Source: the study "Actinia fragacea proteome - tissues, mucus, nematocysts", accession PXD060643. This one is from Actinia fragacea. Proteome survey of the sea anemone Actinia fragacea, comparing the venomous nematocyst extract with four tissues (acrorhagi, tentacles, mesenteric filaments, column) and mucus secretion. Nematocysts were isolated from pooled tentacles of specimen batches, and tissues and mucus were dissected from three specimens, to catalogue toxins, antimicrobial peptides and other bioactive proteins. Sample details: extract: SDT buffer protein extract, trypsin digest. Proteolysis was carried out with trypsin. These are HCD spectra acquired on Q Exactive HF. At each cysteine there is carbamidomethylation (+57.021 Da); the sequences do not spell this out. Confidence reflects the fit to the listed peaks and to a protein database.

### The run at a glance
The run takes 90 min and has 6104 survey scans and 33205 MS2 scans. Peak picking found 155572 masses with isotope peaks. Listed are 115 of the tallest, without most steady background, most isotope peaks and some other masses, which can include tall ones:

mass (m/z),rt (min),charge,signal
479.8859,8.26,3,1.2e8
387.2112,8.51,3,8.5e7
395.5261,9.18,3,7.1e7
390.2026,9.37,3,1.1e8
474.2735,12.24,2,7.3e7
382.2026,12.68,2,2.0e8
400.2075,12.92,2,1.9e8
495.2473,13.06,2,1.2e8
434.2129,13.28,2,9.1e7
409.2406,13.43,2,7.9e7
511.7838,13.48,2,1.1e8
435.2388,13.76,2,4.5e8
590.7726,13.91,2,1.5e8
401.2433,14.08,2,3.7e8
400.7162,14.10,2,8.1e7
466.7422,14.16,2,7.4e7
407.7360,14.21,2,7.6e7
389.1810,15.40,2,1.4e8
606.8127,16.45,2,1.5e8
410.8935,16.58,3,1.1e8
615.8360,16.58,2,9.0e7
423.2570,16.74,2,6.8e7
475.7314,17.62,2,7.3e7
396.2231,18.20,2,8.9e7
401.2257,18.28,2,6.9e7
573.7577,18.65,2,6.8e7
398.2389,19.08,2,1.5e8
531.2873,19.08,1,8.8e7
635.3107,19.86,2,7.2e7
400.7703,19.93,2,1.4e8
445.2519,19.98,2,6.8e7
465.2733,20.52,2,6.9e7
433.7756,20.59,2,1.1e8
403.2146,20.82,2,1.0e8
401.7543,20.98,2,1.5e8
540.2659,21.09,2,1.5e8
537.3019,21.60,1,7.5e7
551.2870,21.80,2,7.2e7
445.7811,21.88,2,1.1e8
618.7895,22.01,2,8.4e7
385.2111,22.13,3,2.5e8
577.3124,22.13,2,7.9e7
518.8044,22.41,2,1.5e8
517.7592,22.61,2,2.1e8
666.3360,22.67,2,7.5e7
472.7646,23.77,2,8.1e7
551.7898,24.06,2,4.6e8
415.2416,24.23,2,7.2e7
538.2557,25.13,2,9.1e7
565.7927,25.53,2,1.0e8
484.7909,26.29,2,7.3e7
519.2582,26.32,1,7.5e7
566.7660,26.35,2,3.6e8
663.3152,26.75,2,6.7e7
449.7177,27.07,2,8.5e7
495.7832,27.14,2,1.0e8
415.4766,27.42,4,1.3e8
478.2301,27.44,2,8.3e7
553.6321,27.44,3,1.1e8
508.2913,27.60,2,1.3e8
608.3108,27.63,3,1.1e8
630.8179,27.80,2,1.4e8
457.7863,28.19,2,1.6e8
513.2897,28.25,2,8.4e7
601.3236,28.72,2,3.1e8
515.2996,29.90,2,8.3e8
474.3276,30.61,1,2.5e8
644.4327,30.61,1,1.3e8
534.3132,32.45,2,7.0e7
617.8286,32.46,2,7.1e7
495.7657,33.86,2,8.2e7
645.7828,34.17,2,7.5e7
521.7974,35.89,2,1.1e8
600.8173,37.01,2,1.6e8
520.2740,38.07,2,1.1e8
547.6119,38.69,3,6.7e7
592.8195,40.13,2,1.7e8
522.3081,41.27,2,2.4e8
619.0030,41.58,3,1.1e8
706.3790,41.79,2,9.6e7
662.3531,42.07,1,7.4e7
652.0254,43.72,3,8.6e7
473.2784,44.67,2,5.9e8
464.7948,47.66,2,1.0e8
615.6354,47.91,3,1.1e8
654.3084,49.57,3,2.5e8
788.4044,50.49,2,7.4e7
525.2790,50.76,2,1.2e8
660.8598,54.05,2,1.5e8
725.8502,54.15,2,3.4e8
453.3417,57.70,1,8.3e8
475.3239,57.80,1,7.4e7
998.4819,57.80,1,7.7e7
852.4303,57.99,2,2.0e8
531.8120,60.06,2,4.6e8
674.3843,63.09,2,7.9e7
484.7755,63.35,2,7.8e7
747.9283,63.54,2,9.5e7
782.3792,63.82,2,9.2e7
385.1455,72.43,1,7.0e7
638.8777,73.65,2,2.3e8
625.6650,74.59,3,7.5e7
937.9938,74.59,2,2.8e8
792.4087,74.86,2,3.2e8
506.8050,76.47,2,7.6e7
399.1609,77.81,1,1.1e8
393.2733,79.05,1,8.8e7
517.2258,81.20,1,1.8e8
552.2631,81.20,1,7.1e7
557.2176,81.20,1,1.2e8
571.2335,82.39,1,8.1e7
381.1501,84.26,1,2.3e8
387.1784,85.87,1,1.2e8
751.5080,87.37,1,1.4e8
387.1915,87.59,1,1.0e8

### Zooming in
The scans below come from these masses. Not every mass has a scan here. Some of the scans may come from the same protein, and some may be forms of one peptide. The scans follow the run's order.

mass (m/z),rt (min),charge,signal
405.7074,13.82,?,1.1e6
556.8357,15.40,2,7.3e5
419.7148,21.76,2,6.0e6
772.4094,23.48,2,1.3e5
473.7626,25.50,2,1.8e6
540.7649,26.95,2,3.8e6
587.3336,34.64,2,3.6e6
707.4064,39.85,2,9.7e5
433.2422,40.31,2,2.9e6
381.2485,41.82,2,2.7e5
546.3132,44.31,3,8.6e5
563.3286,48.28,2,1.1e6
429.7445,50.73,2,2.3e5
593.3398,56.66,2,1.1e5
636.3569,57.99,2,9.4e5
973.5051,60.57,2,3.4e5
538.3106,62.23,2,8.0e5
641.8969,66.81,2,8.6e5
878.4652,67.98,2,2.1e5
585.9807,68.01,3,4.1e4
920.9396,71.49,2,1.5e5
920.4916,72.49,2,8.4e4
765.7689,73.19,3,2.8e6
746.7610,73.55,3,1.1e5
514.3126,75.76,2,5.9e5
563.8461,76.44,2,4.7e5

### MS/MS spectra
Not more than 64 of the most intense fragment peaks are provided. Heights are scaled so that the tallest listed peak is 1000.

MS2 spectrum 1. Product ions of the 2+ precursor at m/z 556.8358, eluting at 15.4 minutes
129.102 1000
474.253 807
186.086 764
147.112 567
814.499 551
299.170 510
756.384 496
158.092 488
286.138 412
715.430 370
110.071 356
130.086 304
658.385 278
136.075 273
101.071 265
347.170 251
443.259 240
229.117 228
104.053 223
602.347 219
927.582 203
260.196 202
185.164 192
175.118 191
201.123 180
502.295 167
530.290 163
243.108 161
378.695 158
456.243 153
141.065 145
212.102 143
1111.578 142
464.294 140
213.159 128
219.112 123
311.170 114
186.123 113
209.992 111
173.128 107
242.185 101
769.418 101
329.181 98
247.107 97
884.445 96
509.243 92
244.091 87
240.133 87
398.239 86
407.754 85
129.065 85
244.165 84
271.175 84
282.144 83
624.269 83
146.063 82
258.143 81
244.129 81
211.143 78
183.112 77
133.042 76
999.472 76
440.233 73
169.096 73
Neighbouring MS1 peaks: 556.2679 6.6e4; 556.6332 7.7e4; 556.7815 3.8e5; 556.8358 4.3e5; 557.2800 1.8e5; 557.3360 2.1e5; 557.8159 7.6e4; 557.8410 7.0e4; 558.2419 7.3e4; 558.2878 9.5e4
Fragment annotation: y1-H2O+ 129.102, y1-NH3+ 130.086, y1+ 147.112, a2+ 158.092, int. IV-CO 185.164, b2+ 186.086, int. IV 213.159, int. IK 242.185, y2-H2O+ 258.143, a3+ 271.175, b3-NH3+ 282.144, b3+ 299.170, b4+ 398.239, y7++ 407.754, y4-H2O+ 456.243, y8++ 464.294, y4+ 474.253, y5+ 602.347, y6+ 715.430, y7+ 814.499, y8+ 927.582
Plausible peptides:
1. NAIVIKPTEK, secure
Source protein: Ornithine aminotransferase (LOC116303457, A0A6P8IRH7, Actinia tenebrosa)

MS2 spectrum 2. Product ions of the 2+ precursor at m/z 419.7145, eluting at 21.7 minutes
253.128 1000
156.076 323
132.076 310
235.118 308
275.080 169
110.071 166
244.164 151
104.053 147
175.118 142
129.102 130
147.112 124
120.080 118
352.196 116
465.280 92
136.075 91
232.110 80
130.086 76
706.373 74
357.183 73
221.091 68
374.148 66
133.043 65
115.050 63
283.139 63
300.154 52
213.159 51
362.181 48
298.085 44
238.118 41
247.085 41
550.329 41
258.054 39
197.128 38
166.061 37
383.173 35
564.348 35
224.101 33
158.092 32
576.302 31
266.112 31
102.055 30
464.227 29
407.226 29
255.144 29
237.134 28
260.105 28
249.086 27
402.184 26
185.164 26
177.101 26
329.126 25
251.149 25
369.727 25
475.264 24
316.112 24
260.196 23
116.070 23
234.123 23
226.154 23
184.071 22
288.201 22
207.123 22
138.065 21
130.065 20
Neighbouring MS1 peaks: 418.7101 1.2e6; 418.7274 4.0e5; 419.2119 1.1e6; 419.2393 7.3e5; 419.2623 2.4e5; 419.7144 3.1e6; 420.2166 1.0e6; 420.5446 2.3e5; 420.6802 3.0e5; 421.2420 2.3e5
Fragment annotation: H immonium 110.071, C(cam) immonium 133.043, y1-H2O+ 138.065, y1+ 156.076, y2-H2O+ 235.118, a2+ 247.085, y2+ 253.128, b2-NH3+ 258.054, b2+ 275.080, y3+ 352.196, b3+ 374.148, y4+ 465.280, y5+ 564.348
Plausible peptides:
1. NCVIVPH, secure
Source protein: Glyoxylate reductase/hydroxypyruvate reductase (LOC116287637, A0A6P8H3Z9, Actinia tenebrosa)

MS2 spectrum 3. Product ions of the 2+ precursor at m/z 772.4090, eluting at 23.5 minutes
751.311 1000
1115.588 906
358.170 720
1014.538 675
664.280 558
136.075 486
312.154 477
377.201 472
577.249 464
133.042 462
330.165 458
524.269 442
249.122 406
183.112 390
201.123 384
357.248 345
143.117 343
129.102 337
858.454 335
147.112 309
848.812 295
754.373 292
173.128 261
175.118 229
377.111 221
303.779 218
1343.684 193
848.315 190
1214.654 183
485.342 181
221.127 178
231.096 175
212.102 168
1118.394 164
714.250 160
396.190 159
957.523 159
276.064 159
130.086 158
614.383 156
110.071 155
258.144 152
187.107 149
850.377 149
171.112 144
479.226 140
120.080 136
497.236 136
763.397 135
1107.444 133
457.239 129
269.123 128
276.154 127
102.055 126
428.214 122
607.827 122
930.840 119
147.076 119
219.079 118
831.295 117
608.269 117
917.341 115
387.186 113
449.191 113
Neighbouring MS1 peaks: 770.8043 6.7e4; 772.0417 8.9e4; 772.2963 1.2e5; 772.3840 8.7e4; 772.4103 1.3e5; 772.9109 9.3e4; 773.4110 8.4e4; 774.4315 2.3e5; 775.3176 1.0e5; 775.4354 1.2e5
Fragment annotation: E immonium 102.055, y1-H2O+ 129.102, y1-NH3+ 130.086, y1+ 147.112, a2+ 173.128, b2-H2O+ 183.112, b2+ 201.123, int. VTG 258.144, b3-H2O+ 312.154, b3+ 330.165, y3+ 357.248, int. EVTG 387.186, y4+ 485.342, y11++ 607.827, y5+ 614.383, p-H2O++ 763.397, y7+ 858.454, y8+ 957.523, y9+ 1014.538, y10+ 1115.588, y11+ 1214.654, y12+ 1343.684
Plausible peptides:
1. VTEVTGVEDEKPIK, secure
Source protein: Coatomer subunit delta (LOC116287257, A0A6P8H2C2, Actinia tenebrosa)

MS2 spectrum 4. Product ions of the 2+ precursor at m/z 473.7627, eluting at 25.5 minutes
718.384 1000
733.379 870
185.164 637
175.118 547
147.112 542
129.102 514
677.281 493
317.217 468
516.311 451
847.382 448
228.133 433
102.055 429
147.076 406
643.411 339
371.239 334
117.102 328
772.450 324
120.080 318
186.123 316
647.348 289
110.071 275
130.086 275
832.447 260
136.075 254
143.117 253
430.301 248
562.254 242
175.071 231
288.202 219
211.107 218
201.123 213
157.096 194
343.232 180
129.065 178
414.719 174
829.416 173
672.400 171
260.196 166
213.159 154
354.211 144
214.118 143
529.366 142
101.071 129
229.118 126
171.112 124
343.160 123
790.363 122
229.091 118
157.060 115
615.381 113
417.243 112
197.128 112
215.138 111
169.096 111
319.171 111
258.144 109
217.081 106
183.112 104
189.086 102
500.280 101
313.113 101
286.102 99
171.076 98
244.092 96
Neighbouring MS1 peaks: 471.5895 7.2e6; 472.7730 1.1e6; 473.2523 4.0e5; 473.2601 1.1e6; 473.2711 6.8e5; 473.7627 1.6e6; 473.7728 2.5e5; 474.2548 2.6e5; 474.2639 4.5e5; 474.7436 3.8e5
Fragment annotation: E immonium 102.055, y1-H2O+ 129.102, y1-NH3+ 130.086, a2+ 147.076, y1+ 147.112, b2-H2O+ 157.060, b2+ 175.071, y2+ 260.196, b3-H2O+ 286.102, y3+ 317.217, int. ENV 343.160, y4+ 430.301, y5+ 529.366, y6+ 643.411, y7+ 772.450
Plausible peptides:
1. SSENVIGLK, secure
Source protein: Coatomer subunit delta (LOC116287257, A0A6P8H2C2, Actinia tenebrosa)

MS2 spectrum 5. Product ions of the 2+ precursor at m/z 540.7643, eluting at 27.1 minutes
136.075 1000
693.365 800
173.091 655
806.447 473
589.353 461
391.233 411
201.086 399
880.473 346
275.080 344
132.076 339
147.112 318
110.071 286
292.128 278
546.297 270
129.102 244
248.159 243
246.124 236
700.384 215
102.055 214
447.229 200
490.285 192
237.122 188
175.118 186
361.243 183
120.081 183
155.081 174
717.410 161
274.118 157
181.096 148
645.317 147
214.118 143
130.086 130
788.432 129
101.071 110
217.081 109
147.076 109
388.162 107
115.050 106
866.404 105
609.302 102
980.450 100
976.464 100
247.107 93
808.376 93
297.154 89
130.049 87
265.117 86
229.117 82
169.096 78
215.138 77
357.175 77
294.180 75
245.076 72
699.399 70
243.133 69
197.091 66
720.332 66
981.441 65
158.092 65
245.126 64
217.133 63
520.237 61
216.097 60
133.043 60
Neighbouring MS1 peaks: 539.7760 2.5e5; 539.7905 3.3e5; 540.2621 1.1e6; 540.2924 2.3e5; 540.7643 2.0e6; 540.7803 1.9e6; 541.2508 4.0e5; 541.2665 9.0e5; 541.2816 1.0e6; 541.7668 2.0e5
Fragment annotation: F immonium 120.081, C(cam) immonium 133.043, y1-NH3+ 158.092, y1+ 175.118, y2-NH3+ 245.126, b2+ 275.080, b3+ 388.162, y4+ 447.229, y5+ 546.297, y6+ 693.365, y7-H2O+ 788.432, y7+ 806.447
Plausible peptides:
1. NCIFVNASR, secure
Source protein: Glyoxylate reductase/hydroxypyruvate reductase (LOC116287637, A0A6P8H3Z9, Actinia tenebrosa)
Probable co-eluting peptide: AEYQVEITK (2+, m/z 540.78): y1+ 147.112, b2+ 201.086, y2+ 248.159, y3+ 361.243, y4+ 490.285, y5+ 589.353, y6+ 717.410, y7+ 880.473

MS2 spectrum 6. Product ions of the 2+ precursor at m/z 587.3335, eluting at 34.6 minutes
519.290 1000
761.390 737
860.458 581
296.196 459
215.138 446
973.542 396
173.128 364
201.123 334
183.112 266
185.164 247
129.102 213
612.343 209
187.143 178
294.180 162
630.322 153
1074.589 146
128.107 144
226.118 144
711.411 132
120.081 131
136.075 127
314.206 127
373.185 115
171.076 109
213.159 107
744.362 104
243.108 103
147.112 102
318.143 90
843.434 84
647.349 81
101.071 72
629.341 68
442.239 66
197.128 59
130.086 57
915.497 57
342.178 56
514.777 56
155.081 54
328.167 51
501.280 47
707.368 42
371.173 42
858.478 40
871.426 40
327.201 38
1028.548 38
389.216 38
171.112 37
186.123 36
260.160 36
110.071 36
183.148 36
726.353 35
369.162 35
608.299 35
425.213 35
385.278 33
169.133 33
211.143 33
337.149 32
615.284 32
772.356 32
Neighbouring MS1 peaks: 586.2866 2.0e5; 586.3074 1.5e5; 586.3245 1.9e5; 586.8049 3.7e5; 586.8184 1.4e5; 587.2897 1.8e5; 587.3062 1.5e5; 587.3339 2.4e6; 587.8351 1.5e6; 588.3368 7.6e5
Fragment annotation: Q immonium 101.071, F immonium 120.081, y1-H2O+ 129.102, y1-NH3+ 130.086, y1+ 147.112, a2+ 173.128, b2-H2O+ 183.112, int. LV-CO 185.164, int. TL-CO 187.143, int. TL-H2O 197.128, b2+ 201.123, int. LV 213.159, int. TL 215.138, int. QP 226.118, int. NQ 243.108, y2+ 294.180, b3-H2O+ 296.196, b3+ 314.206, int. LVN 327.201, int. VNQ 342.178, int. PQF 373.185, y4-H2O+ 501.280, y4+ 519.290, y5-NH3+ 630.322, y5+ 647.349, y6-NH3+ 744.362, y6+ 761.390, y7-NH3+ 843.434, y7+ 860.458, y8+ 973.542, y9+ 1074.589
Plausible peptides:
1. VTLVNQPQFK, secure
Source protein: Elongation factor 1-gamma (LOC116295945, A0A6P8HTP2, Actinia tenebrosa)

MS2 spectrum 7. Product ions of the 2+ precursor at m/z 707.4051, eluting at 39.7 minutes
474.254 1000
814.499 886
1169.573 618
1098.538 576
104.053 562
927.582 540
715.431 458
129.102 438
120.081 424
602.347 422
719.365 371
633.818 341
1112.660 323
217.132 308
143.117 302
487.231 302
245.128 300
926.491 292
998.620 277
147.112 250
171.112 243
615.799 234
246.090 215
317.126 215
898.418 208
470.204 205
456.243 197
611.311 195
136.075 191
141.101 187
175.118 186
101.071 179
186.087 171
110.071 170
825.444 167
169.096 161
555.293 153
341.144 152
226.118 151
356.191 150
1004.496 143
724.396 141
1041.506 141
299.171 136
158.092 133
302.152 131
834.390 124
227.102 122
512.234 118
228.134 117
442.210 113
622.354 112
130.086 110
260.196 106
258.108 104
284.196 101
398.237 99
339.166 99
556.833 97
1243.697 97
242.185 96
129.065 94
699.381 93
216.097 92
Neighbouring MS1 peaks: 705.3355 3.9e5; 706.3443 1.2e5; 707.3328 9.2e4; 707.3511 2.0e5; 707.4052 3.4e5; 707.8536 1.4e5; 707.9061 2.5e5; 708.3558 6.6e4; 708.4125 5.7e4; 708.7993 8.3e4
Compared with scan 1, this peptide measures about 301.14 Da heavier. The peaks in common include scan 1's y1+, y4+, y5+, y6+, y7+ and y8+. Shifted by that mass: that scan's b2+ to 487.231 (b5+ here), b4+ to 699.381 (b7+ here).
Fragment annotation: M immonium 104.053, y1-H2O+ 129.102, y1-NH3+ 130.086, a2+ 143.117, y1+ 147.112, int. NA-CO 158.092, b2+ 171.112, int. NA 186.087, int. IK 242.185, int. MN 246.090, int. AIV 284.196, int. NAI 299.171, b3+ 302.152, int. MNA 317.126, int. NAIV 398.237, y4-H2O+ 456.243, b5-NH3+ 470.204, y4+ 474.254, b5+ 487.231, y10++ 556.833, y5+ 602.347, y11++ 622.354, b7+ 699.381, y6+ 715.431, y7+ 814.499, y8+ 927.582, y9+ 998.620, y10+ 1112.660, y11+ 1243.697
Plausible peptides:
1. GLMNAIVIKPTEK, secure
Source protein: Ornithine aminotransferase (LOC116303457, A0A6P8IRH7, Actinia tenebrosa)

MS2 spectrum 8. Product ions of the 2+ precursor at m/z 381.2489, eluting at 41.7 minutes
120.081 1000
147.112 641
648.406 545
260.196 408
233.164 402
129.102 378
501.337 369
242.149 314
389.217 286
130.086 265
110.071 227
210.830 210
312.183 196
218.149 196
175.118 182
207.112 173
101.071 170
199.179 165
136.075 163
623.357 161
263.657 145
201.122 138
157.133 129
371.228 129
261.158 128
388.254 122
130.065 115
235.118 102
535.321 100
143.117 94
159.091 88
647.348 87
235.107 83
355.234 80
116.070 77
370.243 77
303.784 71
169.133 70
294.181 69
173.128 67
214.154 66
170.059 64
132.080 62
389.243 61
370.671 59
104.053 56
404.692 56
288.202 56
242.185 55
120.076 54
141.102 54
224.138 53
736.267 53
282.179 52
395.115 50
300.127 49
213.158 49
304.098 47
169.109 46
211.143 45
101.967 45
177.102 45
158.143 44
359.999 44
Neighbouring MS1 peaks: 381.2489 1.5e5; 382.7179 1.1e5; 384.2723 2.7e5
Fragment annotation: no ion series assigned
Plausible peptides: none found

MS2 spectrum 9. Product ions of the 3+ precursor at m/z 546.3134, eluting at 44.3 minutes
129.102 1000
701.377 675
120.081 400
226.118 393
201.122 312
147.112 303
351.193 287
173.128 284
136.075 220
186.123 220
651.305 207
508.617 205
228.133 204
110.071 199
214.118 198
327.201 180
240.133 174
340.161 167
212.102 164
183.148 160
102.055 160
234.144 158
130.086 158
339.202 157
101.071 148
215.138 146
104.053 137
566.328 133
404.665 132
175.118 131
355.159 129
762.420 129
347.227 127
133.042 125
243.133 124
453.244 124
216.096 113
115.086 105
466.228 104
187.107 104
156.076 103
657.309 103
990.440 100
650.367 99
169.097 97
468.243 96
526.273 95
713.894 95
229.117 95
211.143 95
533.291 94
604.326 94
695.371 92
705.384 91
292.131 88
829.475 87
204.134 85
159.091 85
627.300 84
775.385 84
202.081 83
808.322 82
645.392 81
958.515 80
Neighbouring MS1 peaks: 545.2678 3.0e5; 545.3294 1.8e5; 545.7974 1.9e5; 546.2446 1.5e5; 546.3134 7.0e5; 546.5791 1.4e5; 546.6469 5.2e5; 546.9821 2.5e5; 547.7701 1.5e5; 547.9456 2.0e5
Fragment annotation: Q immonium 101.071, E immonium 102.055, y1-H2O+ 129.102, y1-NH3+ 130.086, y1+ 147.112, a2+ 183.148, b2+ 211.143, y2+ 234.144, int. PAA 240.133, b3+ 339.202, y3+ 347.227, y7++ 351.193, int. PAAD 355.159, int. PQIN 453.244, int. PAADL 468.243, y14+++ 508.617, y5+ 533.291, b5+ 566.328, y6+ 604.326, int. PQINLE 695.371, y7+ 701.377, y13-NH3++ 705.384, y13++ 713.894, y14++ 762.420, y8+ 829.475, y9+ 958.515
Plausible peptides:
1. LPQINLEKPAADLSK, secure
Source protein: Protein PTHB1-like (LOC116290047, A0A6P8HB92, Actinia tenebrosa)

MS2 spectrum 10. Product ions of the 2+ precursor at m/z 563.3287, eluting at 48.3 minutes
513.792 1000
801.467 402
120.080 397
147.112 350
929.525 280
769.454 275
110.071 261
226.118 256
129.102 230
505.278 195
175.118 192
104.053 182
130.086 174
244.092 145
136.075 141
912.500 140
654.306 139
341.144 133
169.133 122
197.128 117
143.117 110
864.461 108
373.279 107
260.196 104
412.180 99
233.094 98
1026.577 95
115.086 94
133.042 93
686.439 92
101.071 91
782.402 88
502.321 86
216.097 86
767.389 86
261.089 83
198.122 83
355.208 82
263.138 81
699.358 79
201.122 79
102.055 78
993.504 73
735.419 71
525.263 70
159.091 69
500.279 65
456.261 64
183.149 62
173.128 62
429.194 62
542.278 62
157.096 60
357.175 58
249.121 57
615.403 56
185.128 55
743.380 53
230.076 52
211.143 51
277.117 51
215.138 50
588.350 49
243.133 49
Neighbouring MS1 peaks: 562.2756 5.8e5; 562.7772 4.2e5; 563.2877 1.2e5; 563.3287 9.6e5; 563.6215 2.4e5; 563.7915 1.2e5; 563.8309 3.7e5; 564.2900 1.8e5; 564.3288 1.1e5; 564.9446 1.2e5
Fragment annotation: Q immonium 101.071, E immonium 102.055, y1-H2O+ 129.102, y1-NH3+ 130.086, y1+ 147.112, a2+ 169.133, int. AI 185.128, b2+ 197.128, int. PQ-CO 198.122, int. IE-CO 215.138, int. QD-CO 216.097, int. PQ 226.118, int. IE 243.133, int. QD 244.092, y2+ 260.196, int. PQD 341.144, y3+ 373.279, int. PQDA 412.180, int. DAIE 429.194, y8-H2O++ 456.261, y4+ 502.321, y9-NH3++ 505.278, y9++ 513.792, int. PQDAI 525.263, y5+ 615.403, int. PQDAIE 654.306, y6+ 686.439, y7+ 801.467, y8-NH3+ 912.500, y8+ 929.525, y9+ 1026.577
Plausible peptides:
1. VPQDAIELLK, secure
Source protein: Glyoxylate reductase/hydroxypyruvate reductase (LOC116287637, A0A6P8H3Z9, Actinia tenebrosa)

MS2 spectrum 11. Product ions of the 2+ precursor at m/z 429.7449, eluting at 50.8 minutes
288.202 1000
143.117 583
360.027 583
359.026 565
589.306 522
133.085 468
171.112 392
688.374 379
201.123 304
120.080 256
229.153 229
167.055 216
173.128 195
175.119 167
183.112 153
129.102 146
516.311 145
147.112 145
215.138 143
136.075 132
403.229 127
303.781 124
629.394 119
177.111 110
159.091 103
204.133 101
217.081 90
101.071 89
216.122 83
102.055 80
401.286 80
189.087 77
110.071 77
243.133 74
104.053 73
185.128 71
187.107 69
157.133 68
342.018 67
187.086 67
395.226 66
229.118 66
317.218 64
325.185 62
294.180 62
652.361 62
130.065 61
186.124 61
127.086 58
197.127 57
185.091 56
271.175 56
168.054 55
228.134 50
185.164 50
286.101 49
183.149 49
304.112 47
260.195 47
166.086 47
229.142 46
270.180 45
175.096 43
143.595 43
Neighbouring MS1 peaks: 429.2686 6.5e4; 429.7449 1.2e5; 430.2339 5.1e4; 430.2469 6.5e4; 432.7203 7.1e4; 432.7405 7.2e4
Fragment annotation: a2+ 143.117, W immonium 159.091, b2+ 171.112, y1+ 175.119, b3+ 270.180, y2-NH3+ 271.175, y2+ 288.202, y3+ 403.229, y4+ 589.306, y5+ 688.374
Plausible peptides:
1. GLVWDLR, probable
Source protein: U4/U6 small nuclear ribonucleoprotein Prp4-like (LOC116303697, A0A6P8ISD1, Actinia tenebrosa)

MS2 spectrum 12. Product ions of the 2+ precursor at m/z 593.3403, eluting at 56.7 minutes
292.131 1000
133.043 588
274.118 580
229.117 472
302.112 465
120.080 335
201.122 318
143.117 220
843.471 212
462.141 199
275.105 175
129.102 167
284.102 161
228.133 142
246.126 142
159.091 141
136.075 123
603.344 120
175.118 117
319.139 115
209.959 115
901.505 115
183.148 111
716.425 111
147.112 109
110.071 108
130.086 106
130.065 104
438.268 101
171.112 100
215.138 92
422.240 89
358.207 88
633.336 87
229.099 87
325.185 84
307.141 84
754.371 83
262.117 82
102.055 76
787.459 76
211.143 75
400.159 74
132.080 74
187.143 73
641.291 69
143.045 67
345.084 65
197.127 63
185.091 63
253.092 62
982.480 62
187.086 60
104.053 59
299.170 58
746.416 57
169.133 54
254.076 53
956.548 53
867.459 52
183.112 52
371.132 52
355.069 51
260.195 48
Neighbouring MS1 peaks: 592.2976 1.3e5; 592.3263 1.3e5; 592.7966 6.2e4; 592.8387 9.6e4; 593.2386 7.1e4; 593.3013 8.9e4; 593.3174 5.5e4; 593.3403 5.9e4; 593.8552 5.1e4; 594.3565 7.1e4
Fragment annotation: E immonium 102.055, y1-H2O+ 129.102, y1-NH3+ 130.086, C(cam) immonium 133.043, y1+ 147.112, a2+ 201.122, b2+ 229.117, y2+ 307.141, y7++ 422.240, y5+ 633.336, y6+ 746.416, y7+ 843.471, y8+ 956.548
Plausible peptides:
1. VELPLNLVCK selected as M+1, secure
Source protein: Protein PTHB1-like (LOC116290047, A0A6P8HB92, Actinia tenebrosa)

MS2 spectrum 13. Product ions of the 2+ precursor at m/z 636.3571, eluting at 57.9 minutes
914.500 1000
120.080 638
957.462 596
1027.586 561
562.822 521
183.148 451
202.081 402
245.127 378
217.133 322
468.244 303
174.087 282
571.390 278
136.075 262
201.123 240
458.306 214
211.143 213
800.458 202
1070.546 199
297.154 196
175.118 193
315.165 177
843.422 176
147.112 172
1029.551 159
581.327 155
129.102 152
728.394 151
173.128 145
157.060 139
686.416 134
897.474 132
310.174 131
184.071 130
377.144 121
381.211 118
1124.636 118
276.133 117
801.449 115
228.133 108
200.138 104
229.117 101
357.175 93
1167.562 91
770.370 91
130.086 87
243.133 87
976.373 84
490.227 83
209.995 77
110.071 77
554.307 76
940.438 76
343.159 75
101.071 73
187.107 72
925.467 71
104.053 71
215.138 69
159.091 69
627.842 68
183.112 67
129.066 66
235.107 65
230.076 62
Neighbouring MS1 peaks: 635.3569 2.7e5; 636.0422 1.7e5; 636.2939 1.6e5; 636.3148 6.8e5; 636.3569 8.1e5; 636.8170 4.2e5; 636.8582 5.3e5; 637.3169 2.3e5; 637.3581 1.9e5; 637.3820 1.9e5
Fragment annotation: F immonium 120.080, y1+ 175.118, int. PI-CO 183.148, int. IN-CO 200.138, int. DI-CO 201.123, int. ND-CO 202.081, int. PI 211.143, a2+ 217.133, int. IN 228.133, int. DI 229.117, int. ND 230.076, b2+ 245.127, int. NDI 343.159, y4+ 458.306, y10-NH3++ 554.307, y10++ 562.822, y5+ 571.390, p-NH3++ 627.842, y6+ 686.416, y7+ 800.458, y8-NH3+ 897.474, y8+ 914.500, y9+ 1027.586, y10+ 1124.636
Plausible peptides:
1. FPINNDIGLLR, secure
Source protein: Coatomer subunit delta (LOC116287257, A0A6P8H2C2, Actinia tenebrosa)

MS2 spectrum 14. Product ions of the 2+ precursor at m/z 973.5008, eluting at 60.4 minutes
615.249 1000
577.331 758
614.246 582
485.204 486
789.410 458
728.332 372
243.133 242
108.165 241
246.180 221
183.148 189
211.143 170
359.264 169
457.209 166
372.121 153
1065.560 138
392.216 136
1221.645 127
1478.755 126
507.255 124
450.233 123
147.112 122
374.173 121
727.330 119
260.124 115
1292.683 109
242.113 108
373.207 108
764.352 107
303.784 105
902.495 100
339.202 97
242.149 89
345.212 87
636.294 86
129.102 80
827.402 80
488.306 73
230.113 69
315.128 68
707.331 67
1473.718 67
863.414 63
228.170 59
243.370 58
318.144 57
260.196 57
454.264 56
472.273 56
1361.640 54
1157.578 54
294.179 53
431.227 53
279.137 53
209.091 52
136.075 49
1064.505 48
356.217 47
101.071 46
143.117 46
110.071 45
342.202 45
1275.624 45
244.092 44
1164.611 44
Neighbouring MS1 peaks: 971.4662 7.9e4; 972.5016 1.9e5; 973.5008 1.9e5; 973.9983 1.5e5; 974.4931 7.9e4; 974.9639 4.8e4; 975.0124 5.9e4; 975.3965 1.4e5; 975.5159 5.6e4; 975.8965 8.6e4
Fragment annotation: Q immonium 101.071, y1-H2O+ 129.102, Y immonium 136.075, y1+ 147.112, b2-H2O+ 209.091, y2+ 260.196, int. QGE 315.128, int. PGY 318.144, int. PIQ 339.202, int. PGYL 431.227, b4-H2O+ 450.233, b5-H2O+ 507.255, y5+ 577.331, b6-H2O+ 636.294, b7-H2O+ 707.331, b8-H2O+ 764.352, y7+ 789.410, b9-H2O+ 863.414, y8+ 902.495, y9+ 1065.560, b11+ 1157.578, y11+ 1221.645, y12+ 1292.683, y14+ 1478.755
Plausible peptides:
1. EPIQGEAGVYIPDPGYLK, secure
Source protein: Ornithine aminotransferase (LOC116303457, A0A6P8IRH7, Actinia tenebrosa)

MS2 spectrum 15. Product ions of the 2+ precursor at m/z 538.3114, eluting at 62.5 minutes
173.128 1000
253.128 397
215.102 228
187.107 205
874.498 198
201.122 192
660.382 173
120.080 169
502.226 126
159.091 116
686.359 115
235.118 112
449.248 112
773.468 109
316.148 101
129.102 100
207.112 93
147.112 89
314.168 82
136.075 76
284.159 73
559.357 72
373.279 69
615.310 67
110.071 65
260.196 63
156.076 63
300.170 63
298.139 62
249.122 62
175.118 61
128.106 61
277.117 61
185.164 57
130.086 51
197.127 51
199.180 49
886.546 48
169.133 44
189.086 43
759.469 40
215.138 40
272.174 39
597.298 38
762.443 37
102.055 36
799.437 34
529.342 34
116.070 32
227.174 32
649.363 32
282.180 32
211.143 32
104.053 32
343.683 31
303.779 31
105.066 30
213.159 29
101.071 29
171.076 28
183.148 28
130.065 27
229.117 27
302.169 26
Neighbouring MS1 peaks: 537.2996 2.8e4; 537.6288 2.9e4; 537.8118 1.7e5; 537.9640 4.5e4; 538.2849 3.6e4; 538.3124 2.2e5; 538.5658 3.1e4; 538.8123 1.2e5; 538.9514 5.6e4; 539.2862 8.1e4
Fragment annotation: H immonium 110.071, y1+ 156.076, a2+ 187.107, b2+ 215.102, y2-H2O+ 235.118, y2+ 253.128, b3+ 314.168, y4+ 449.248, y6+ 649.363, y7+ 762.443
Plausible peptides:
1. DVVISIPVPH, secure
Source protein: Coatomer subunit delta (LOC116287257, A0A6P8H2C2, Actinia tenebrosa)

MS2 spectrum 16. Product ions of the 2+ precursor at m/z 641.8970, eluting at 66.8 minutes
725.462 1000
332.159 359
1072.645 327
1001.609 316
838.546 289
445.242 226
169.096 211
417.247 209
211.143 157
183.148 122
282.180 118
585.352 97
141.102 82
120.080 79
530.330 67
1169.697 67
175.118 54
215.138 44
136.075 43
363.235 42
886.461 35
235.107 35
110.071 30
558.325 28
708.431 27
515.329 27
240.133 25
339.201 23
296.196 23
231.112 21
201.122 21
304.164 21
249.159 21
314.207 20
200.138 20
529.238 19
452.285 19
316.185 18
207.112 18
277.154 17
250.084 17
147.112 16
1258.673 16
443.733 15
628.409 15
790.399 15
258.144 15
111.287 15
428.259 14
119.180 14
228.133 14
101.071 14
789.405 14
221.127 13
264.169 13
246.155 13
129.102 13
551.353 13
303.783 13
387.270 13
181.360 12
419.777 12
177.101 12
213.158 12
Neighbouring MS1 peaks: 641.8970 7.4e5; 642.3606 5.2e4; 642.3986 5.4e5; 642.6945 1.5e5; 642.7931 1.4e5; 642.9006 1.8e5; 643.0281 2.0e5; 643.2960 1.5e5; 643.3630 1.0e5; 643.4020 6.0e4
Fragment annotation: Q immonium 101.071, Y immonium 136.075, int. PA-CO 141.102, int. PA 169.096, y1+ 175.118, a2+ 183.148, int. AY-CO 207.112, b2+ 211.143, int. LV 213.158, int. AY 235.107, int. YL-CO 249.159, b3-H2O+ 264.169, int. YL 277.154, b3+ 282.180, int. PAY 332.159, int. PIQ 339.201, y6++ 363.235, y3+ 387.270, a4+ 417.247, y7++ 419.777, b4+ 445.242, int. LPIQ 452.285, y4+ 515.329, a5+ 530.330, int. PIQLV 551.353, b5+ 558.325, y10++ 585.352, y5+ 628.409, y6-NH3+ 708.431, y6+ 725.462, y7+ 838.546, y8+ 1001.609, y9+ 1072.645, y10+ 1169.697
Plausible peptides:
1. LPAYLPIQLVR, secure
Source protein: Ubiquitin carboxyl-terminal hydrolase (LOC116289644, A0A6P8HA51, Actinia tenebrosa)

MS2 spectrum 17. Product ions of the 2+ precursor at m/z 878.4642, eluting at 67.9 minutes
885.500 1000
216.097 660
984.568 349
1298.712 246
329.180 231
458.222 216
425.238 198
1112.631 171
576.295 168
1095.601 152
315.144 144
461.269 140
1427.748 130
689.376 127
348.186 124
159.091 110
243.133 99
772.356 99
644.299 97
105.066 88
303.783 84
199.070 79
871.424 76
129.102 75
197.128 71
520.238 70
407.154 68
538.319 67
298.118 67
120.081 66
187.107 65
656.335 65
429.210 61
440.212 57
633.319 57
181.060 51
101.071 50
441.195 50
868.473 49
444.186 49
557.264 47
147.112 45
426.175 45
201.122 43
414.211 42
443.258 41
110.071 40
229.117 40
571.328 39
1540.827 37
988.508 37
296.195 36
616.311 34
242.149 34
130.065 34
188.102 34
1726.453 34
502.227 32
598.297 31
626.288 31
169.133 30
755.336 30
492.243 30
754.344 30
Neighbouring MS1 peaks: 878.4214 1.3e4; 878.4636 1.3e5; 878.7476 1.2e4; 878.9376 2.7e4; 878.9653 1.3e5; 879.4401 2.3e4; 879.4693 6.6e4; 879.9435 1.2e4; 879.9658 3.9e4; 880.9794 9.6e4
Fragment annotation: Q immonium 101.071, y1-H2O+ 129.102, y1+ 147.112, W immonium 159.091, int. VP-CO 169.133, a2+ 188.102, int. VP 197.128, b2-NH3+ 199.070, int. IS 201.122, b2+ 216.097, int. ID 229.117, int. QL 242.149, int. LE 243.133, int. VPV 296.195, int. WQ 315.144, b3+ 329.180, y3+ 348.186, int. WQV 414.211, int. PVID 425.238, int. EWQ-H2O 426.175, int. LEW 429.210, b4-H2O+ 440.212, b4-NH3+ 441.195, y8++ 443.258, int. EWQ 444.186, b4+ 458.222, y4+ 461.269, int. PVIDI 538.319, y5+ 576.295, b5-H2O+ 626.288, b5+ 644.299, y6+ 689.376, b6-H2O+ 754.344, b6-NH3+ 755.336, b6+ 772.356, y8-NH3+ 868.473, b7+ 871.424, y8+ 885.500, y9+ 984.568, y10-NH3+ 1095.601, y10+ 1112.631, y11+ 1298.712, y12+ 1427.748, y13+ 1540.827
Plausible peptides:
1. SQLEWQVPVIDISNK, secure
Source protein: Coatomer subunit delta (LOC116287257, A0A6P8H2C2, Actinia tenebrosa)

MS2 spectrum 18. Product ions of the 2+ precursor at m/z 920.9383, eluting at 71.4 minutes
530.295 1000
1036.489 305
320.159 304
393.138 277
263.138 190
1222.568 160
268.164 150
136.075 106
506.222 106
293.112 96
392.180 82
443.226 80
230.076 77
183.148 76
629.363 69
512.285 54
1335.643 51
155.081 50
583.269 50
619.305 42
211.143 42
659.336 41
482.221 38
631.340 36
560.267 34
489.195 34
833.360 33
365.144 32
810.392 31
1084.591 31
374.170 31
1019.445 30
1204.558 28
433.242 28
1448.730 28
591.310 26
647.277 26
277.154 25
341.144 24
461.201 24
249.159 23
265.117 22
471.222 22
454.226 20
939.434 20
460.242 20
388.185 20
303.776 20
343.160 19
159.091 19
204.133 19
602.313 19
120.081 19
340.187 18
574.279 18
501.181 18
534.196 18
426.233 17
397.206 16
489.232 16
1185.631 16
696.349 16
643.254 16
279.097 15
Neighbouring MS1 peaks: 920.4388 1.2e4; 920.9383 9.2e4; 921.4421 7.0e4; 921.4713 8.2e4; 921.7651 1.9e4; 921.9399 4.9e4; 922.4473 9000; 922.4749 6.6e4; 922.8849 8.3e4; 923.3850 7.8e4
Fragment annotation: Y immonium 136.075, W immonium 159.091, y2+ 204.133, b2+ 230.076, int. PEN 341.144, a3+ 365.144, int. DYL 392.180, b3+ 393.138, int. PENL 454.226, y4+ 482.221, b4-NH3+ 489.195, b4+ 506.222, y5+ 583.269, a5+ 591.310, b5+ 619.305, y6+ 696.349, y7+ 810.392, y8+ 939.434, y9+ 1036.489, y10-H2O+ 1204.558, y10+ 1222.568, y11+ 1335.643, y12+ 1448.730
Plausible peptides:
1. NDYLLWPENLTYDGK, secure
Source protein: Elongation factor 1-gamma (LOC116295945, A0A6P8HTP2, Actinia tenebrosa)

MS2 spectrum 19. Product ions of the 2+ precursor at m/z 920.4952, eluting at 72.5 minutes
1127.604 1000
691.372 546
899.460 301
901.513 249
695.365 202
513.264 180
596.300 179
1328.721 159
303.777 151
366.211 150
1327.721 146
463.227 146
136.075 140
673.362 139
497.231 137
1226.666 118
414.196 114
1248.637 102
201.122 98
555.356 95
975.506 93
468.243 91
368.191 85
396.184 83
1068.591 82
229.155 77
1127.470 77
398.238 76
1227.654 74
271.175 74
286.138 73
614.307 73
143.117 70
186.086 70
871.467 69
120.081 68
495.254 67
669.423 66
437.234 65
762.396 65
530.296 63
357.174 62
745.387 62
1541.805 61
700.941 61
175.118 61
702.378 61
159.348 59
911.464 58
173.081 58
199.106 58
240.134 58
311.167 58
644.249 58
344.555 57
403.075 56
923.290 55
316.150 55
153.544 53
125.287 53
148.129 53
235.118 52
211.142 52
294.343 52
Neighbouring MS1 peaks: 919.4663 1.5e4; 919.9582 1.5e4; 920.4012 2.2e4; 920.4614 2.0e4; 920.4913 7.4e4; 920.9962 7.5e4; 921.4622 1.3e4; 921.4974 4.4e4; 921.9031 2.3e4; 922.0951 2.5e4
Fragment annotation: b3+ 186.086, int. VT 201.122, y2-H2O+ 211.142, y2+ 229.155, int. HP 235.118, int. GLD 286.138, int. DVT 316.150, int. AGLD 357.174, y3+ 366.211, b5-H2O+ 396.184, b5+ 414.196, int. PEPI 437.234, y4-H2O+ 463.227, b6-H2O+ 495.254, b6+ 513.264, b7-H2O+ 596.300, b7+ 614.307, y6-H2O+ 673.362, y6+ 691.372, b8-H2O+ 695.365, y14-H2O++ 762.396, y8+ 901.513, y10+ 1127.604, y11+ 1226.666, y12+ 1327.721, y12+ iso1 1328.721, y14+ 1541.805
Plausible peptides:
1. GAGLDVTVPEPIPLDHPL, secure
Source protein: Glyoxylate reductase/hydroxypyruvate reductase (LOC116287637, A0A6P8H3Z9, Actinia tenebrosa)

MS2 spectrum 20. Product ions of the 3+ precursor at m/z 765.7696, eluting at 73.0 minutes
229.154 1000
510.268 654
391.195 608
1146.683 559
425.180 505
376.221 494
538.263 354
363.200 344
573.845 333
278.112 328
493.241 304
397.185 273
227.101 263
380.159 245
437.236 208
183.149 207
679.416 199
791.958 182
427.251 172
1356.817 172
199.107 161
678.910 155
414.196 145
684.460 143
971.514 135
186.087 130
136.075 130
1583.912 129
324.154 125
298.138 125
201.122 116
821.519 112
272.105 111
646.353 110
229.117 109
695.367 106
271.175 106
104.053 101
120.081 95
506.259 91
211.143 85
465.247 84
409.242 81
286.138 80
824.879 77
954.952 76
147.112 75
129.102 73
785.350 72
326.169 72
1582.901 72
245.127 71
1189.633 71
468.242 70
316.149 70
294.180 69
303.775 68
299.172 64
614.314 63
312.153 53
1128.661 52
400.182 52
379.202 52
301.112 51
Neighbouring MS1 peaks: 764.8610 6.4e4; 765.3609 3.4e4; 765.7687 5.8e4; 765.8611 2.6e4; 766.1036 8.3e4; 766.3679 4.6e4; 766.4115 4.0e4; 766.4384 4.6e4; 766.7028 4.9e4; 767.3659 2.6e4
Compared with scan 19, the neutral mass is about 455.31 Da heavier. Shared peaks include scan 19's b3+, b5+ and b7+. Shifted by that mass: scan 19's y2+ to 684.460 (y6+ here), y3+ to 821.519 (y7+ here), y6+ to 1146.683 (y10+ here), y8+ to 1356.817 (y12+ here), y10+ to 1582.901 (y14+ here).
Fragment annotation: y1-H2O+ 129.102, y1+ 147.112, b3+ 186.087, y4-NH3++ 229.154, a4+ 271.175, int. GLD 286.138, int. DVT-H2O 298.138, b4+ 299.172, int. DVT 316.149, int. PEP 324.154, int. VPE 326.169, b5+ 414.196, int. PEPI 437.236, y10++ 573.845, b7+ 614.314, y12++ 678.910, y12++ iso1 679.416, y6+ 684.460, b8-H2O+ 695.367, y14++ 791.958, y7+ 821.519, y10-H2O+ 1128.661, y10+ 1146.683, y12+ 1356.817, y14+ 1582.901, y14+ iso1 1583.912
Plausible peptides:
1. GAGLDVTVPEPIPLDHPLLTLK, probable
Source protein: Glyoxylate reductase/hydroxypyruvate reductase (LOC116287637, A0A6P8H3Z9, Actinia tenebrosa)

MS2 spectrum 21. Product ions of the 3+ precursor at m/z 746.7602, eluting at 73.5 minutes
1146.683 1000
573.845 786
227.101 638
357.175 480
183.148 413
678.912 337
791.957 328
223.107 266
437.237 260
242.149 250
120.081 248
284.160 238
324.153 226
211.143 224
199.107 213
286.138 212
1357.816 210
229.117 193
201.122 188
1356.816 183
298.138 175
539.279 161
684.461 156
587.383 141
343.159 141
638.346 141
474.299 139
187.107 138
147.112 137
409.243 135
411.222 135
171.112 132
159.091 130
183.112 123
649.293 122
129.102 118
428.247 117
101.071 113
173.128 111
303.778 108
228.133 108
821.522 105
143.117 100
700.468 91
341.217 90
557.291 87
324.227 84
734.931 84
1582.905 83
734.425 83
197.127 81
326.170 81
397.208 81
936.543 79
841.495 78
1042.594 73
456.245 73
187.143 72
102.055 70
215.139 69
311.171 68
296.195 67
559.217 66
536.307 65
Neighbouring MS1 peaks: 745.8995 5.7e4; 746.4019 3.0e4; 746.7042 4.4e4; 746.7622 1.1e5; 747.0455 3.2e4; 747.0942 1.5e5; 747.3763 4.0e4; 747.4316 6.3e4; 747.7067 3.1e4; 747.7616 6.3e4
Relative to scan 20, this peptide measures about 57.03 Da lighter. Shared peaks include that scan's y6+, y7+, y10+, y10++, y12+, y12++, y14+ and y14++. Shifted by that mass: that scan's b4+ to 242.149 (b3+ here), b5+ to 357.175 (b4+ here), b7+ to 557.291 (b6+ here).
Fragment annotation: a2+ 101.071, E immonium 102.055, y1-H2O+ 129.102, int. GL-CO 143.117, y1+ 147.112, int. GL 171.112, int. VT-CO 173.128, int. VT-H2O 183.112, int. PI-CO 183.148, int. LT-CO 187.143, int. VP 197.127, int. PE-CO 199.107, int. VT 201.122, int. PI 211.143, int. LT 215.139, int. PE 227.101, int. LD 229.117, b3+ 242.149, int. GLD 286.138, int. PEP 324.153, int. IPL 324.227, int. VPE 326.170, b4+ 357.175, a5+ 428.247, int. PEPI 437.237, b5+ 456.245, int. PIPLD 536.307, b6-H2O+ 539.279, b6+ 557.291, y10++ 573.845, b7-H2O+ 638.346, y12++ 678.912, y6+ 684.461, y13-H2O++ 734.425, y13-H2O++ iso1 734.931, y14++ 791.957, y7+ 821.522, y15++ 841.495, y8+ 936.543, y10+ 1146.683, y12+ 1356.816, y12+ iso1 1357.816, y14+ 1582.905
Plausible peptides:
1. AGLDVTVPEPIPLDHPLLTLK, secure
Source protein: Glyoxylate reductase/hydroxypyruvate reductase (LOC116287637, A0A6P8H3Z9, Actinia tenebrosa)

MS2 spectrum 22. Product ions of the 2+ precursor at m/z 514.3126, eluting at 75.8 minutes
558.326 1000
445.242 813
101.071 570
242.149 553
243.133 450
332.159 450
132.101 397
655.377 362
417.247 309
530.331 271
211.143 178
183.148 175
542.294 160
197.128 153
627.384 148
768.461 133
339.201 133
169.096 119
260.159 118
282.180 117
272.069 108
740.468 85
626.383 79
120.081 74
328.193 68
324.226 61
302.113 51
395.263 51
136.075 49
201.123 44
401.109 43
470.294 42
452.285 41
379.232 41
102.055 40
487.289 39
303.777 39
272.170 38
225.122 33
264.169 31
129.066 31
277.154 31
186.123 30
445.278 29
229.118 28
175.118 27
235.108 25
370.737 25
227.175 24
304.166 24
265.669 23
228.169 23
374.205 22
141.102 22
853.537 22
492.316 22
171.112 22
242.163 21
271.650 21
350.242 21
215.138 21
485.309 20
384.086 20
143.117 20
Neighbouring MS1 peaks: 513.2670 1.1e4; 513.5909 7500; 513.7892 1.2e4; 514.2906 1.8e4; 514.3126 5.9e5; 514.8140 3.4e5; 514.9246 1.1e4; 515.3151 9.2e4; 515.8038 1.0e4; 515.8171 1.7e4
Against scan 16, the neutral mass is about 255.17 Da lighter. The peaks in common include scan 16's b2+, b3+, b4+ and b5+. Shifted by that mass: that scan's y3+ to 132.101 (y1+ here), y4+ to 260.159 (y2+ here), y6+ to 470.294 (y4+ here).
Fragment annotation: Q immonium 101.071, y1+ 132.101, Y immonium 136.075, int. PA-CO 141.102, int. PA 169.096, a2+ 183.148, b2+ 211.143, int. AY 235.108, y2-H2O+ 242.149, y2-NH3+ 243.133, y2+ 260.159, b3-H2O+ 264.169, int. YL 277.154, b3+ 282.180, int. LPI 324.226, int. PAY 332.159, int. PIQ 339.201, int. YLP 374.205, a4+ 417.247, b4+ 445.242, y4-H2O+ 452.285, y4+ 470.294, int. YLPI 487.289, a5+ 530.331, int. PAYLP 542.294, b5+ 558.326, a6+ 627.384, b6+ 655.377, a7+ 740.468, b7+ 768.461
Plausible peptides:
1. LPAYLPIQL, secure
Source protein: Ubiquitin carboxyl-terminal hydrolase (LOC116289644, A0A6P8HA51, Actinia tenebrosa)

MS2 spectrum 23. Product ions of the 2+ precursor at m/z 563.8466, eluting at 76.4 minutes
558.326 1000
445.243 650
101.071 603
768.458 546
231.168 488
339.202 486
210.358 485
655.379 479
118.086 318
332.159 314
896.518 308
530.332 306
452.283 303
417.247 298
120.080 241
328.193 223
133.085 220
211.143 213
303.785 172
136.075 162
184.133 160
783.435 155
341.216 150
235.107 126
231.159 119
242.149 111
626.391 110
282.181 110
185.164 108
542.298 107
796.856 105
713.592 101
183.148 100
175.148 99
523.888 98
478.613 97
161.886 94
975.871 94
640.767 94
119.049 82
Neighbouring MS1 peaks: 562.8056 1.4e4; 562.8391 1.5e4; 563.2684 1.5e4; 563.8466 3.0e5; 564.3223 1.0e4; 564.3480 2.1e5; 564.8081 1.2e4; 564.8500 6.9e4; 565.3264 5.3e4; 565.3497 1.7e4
Against scan 22, the neutral mass is about 99.07 Da heavier. The peaks in common include scan 22's b2+, b3+, b4+, b5+, b6+ and b7+. Shifted by that mass: scan 22's y1+ to 231.168 (y2+ here).
Fragment annotation: Q immonium 101.071, y1+ 118.086, Y immonium 136.075, a2+ 183.148, b2+ 211.143, y2+ 231.168, int. AY 235.107, int. IQ 242.149, b3+ 282.181, int. PAY 332.159, int. PIQ 339.202, y3-H2O+ 341.216, a4+ 417.247, b4+ 445.243, int. LPIQ 452.283, a5+ 530.332, int. PAYLP 542.298, b5+ 558.326, b6+ 655.379, b7+ 768.458, b8+ 896.518
Plausible peptides:
1. LPAYLPIQLV, secure
Source protein: Ubiquitin carboxyl-terminal hydrolase (LOC116289644, A0A6P8HA51, Actinia tenebrosa)

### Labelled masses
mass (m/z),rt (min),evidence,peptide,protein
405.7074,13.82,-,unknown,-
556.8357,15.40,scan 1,NAIVIKPTEK,Ornithine aminotransferase (A0A6P8IRH7)
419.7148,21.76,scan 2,NCVIVPH,Glyoxylate reductase/hydroxypyruvate reductase (A0A6P8H3Z9)
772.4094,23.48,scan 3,VTEVTGVEDEKPIK,Coatomer subunit delta (A0A6P8H2C2)
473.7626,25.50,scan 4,SSENVIGLK,Coatomer subunit delta (A0A6P8H2C2)
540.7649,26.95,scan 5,NCIFVNASR,Glyoxylate reductase/hydroxypyruvate reductase (A0A6P8H3Z9)
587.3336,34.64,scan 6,VTLVNQPQFK,Elongation factor 1-gamma (A0A6P8HTP2)
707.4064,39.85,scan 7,GLMNAIVIKPTEK,Ornithine aminotransferase (A0A6P8IRH7)
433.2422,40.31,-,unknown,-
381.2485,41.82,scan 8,unknown,-
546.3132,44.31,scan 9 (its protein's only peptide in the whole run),LPQINLEKPAADLSK,Protein PTHB1-like (A0A6P8HB92) (rests on one peptide)
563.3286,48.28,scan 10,VPQDAIELLK,Glyoxylate reductase/hydroxypyruvate reductase (A0A6P8H3Z9)
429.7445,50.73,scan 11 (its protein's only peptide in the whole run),GLVWDLR,U4/U6 small nuclear ribonucleoprotein Prp4-like (A0A6P8ISD1) (rests on one peptide)
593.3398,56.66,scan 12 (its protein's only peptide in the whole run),VELPLNLVCK selected as M+1,Protein PTHB1-like (A0A6P8HB92) (rests on one peptide)
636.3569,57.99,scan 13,FPINNDIGLLR,Coatomer subunit delta (A0A6P8H2C2)
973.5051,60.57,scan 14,EPIQGEAGVYIPDPGYLK,Ornithine aminotransferase (A0A6P8IRH7)
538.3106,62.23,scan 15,DVVISIPVPH,Coatomer subunit delta (A0A6P8H2C2)
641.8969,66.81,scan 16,LPAYLPIQLVR,Ubiquitin carboxyl-terminal hydrolase (A0A6P8HA51)
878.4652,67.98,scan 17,SQLEWQVPVIDISNK,Coatomer subunit delta (A0A6P8H2C2)
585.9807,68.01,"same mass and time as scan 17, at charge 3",SQLEWQVPVIDISNK,Coatomer subunit delta (A0A6P8H2C2)
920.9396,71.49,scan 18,NDYLLWPENLTYDGK,Elongation factor 1-gamma (A0A6P8HTP2)
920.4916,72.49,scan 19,GAGLDVTVPEPIPLDHPL,Glyoxylate reductase/hydroxypyruvate reductase (A0A6P8H3Z9)
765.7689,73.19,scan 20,GAGLDVTVPEPIPLDHPLLTLK,Glyoxylate reductase/hydroxypyruvate reductase (A0A6P8H3Z9)
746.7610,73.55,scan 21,AGLDVTVPEPIPLDHPLLTLK,Glyoxylate reductase/hydroxypyruvate reductase (A0A6P8H3Z9)
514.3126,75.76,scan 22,LPAYLPIQL,Ubiquitin carboxyl-terminal hydrolase (A0A6P8HA51)
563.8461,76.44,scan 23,LPAYLPIQLV,Ubiquitin carboxyl-terminal hydrolase (A0A6P8HA51)

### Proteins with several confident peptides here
- Scans 1, 7 and 14: 3 peptides of Ornithine aminotransferase (LOC116303457, A0A6P8IRH7, Actinia tenebrosa). These scans cover residues 223-240 and 368-380 of its 433 residues.
- Scans 2, 5, 10, 19, 20 and 21: 6 peptides of Glyoxylate reductase/hydroxypyruvate reductase (LOC116287637, A0A6P8H3Z9, Actinia tenebrosa). These scans cover residues 11-20, 232-240 and 260-288 of its 323 residues.
- Scans 3, 4, 13, 15 and 17: 5 peptides of Coatomer subunit delta (LOC116287257, A0A6P8H2C2, Actinia tenebrosa). These scans cover residues 343-351, 357-367, 410-419, 440-454 and 487-500 of its 515 residues.
- Scans 6 and 18: 2 peptides of Elongation factor 1-gamma (LOC116295945, A0A6P8HTP2, Actinia tenebrosa). These scans cover residues 188-197 and 396-410 of its 419 residues.
- Scans 9 and 12: 2 peptides of Protein PTHB1-like (LOC116290047, A0A6P8HB92, Actinia tenebrosa). These scans cover residues 520-529 and 875-889 of its 916 residues.
- Scans 16, 22 and 23: 3 peptides of Ubiquitin carboxyl-terminal hydrolase (LOC116289644, A0A6P8HA51, Actinia tenebrosa). These scans cover residues 314-324 of its 500 residues.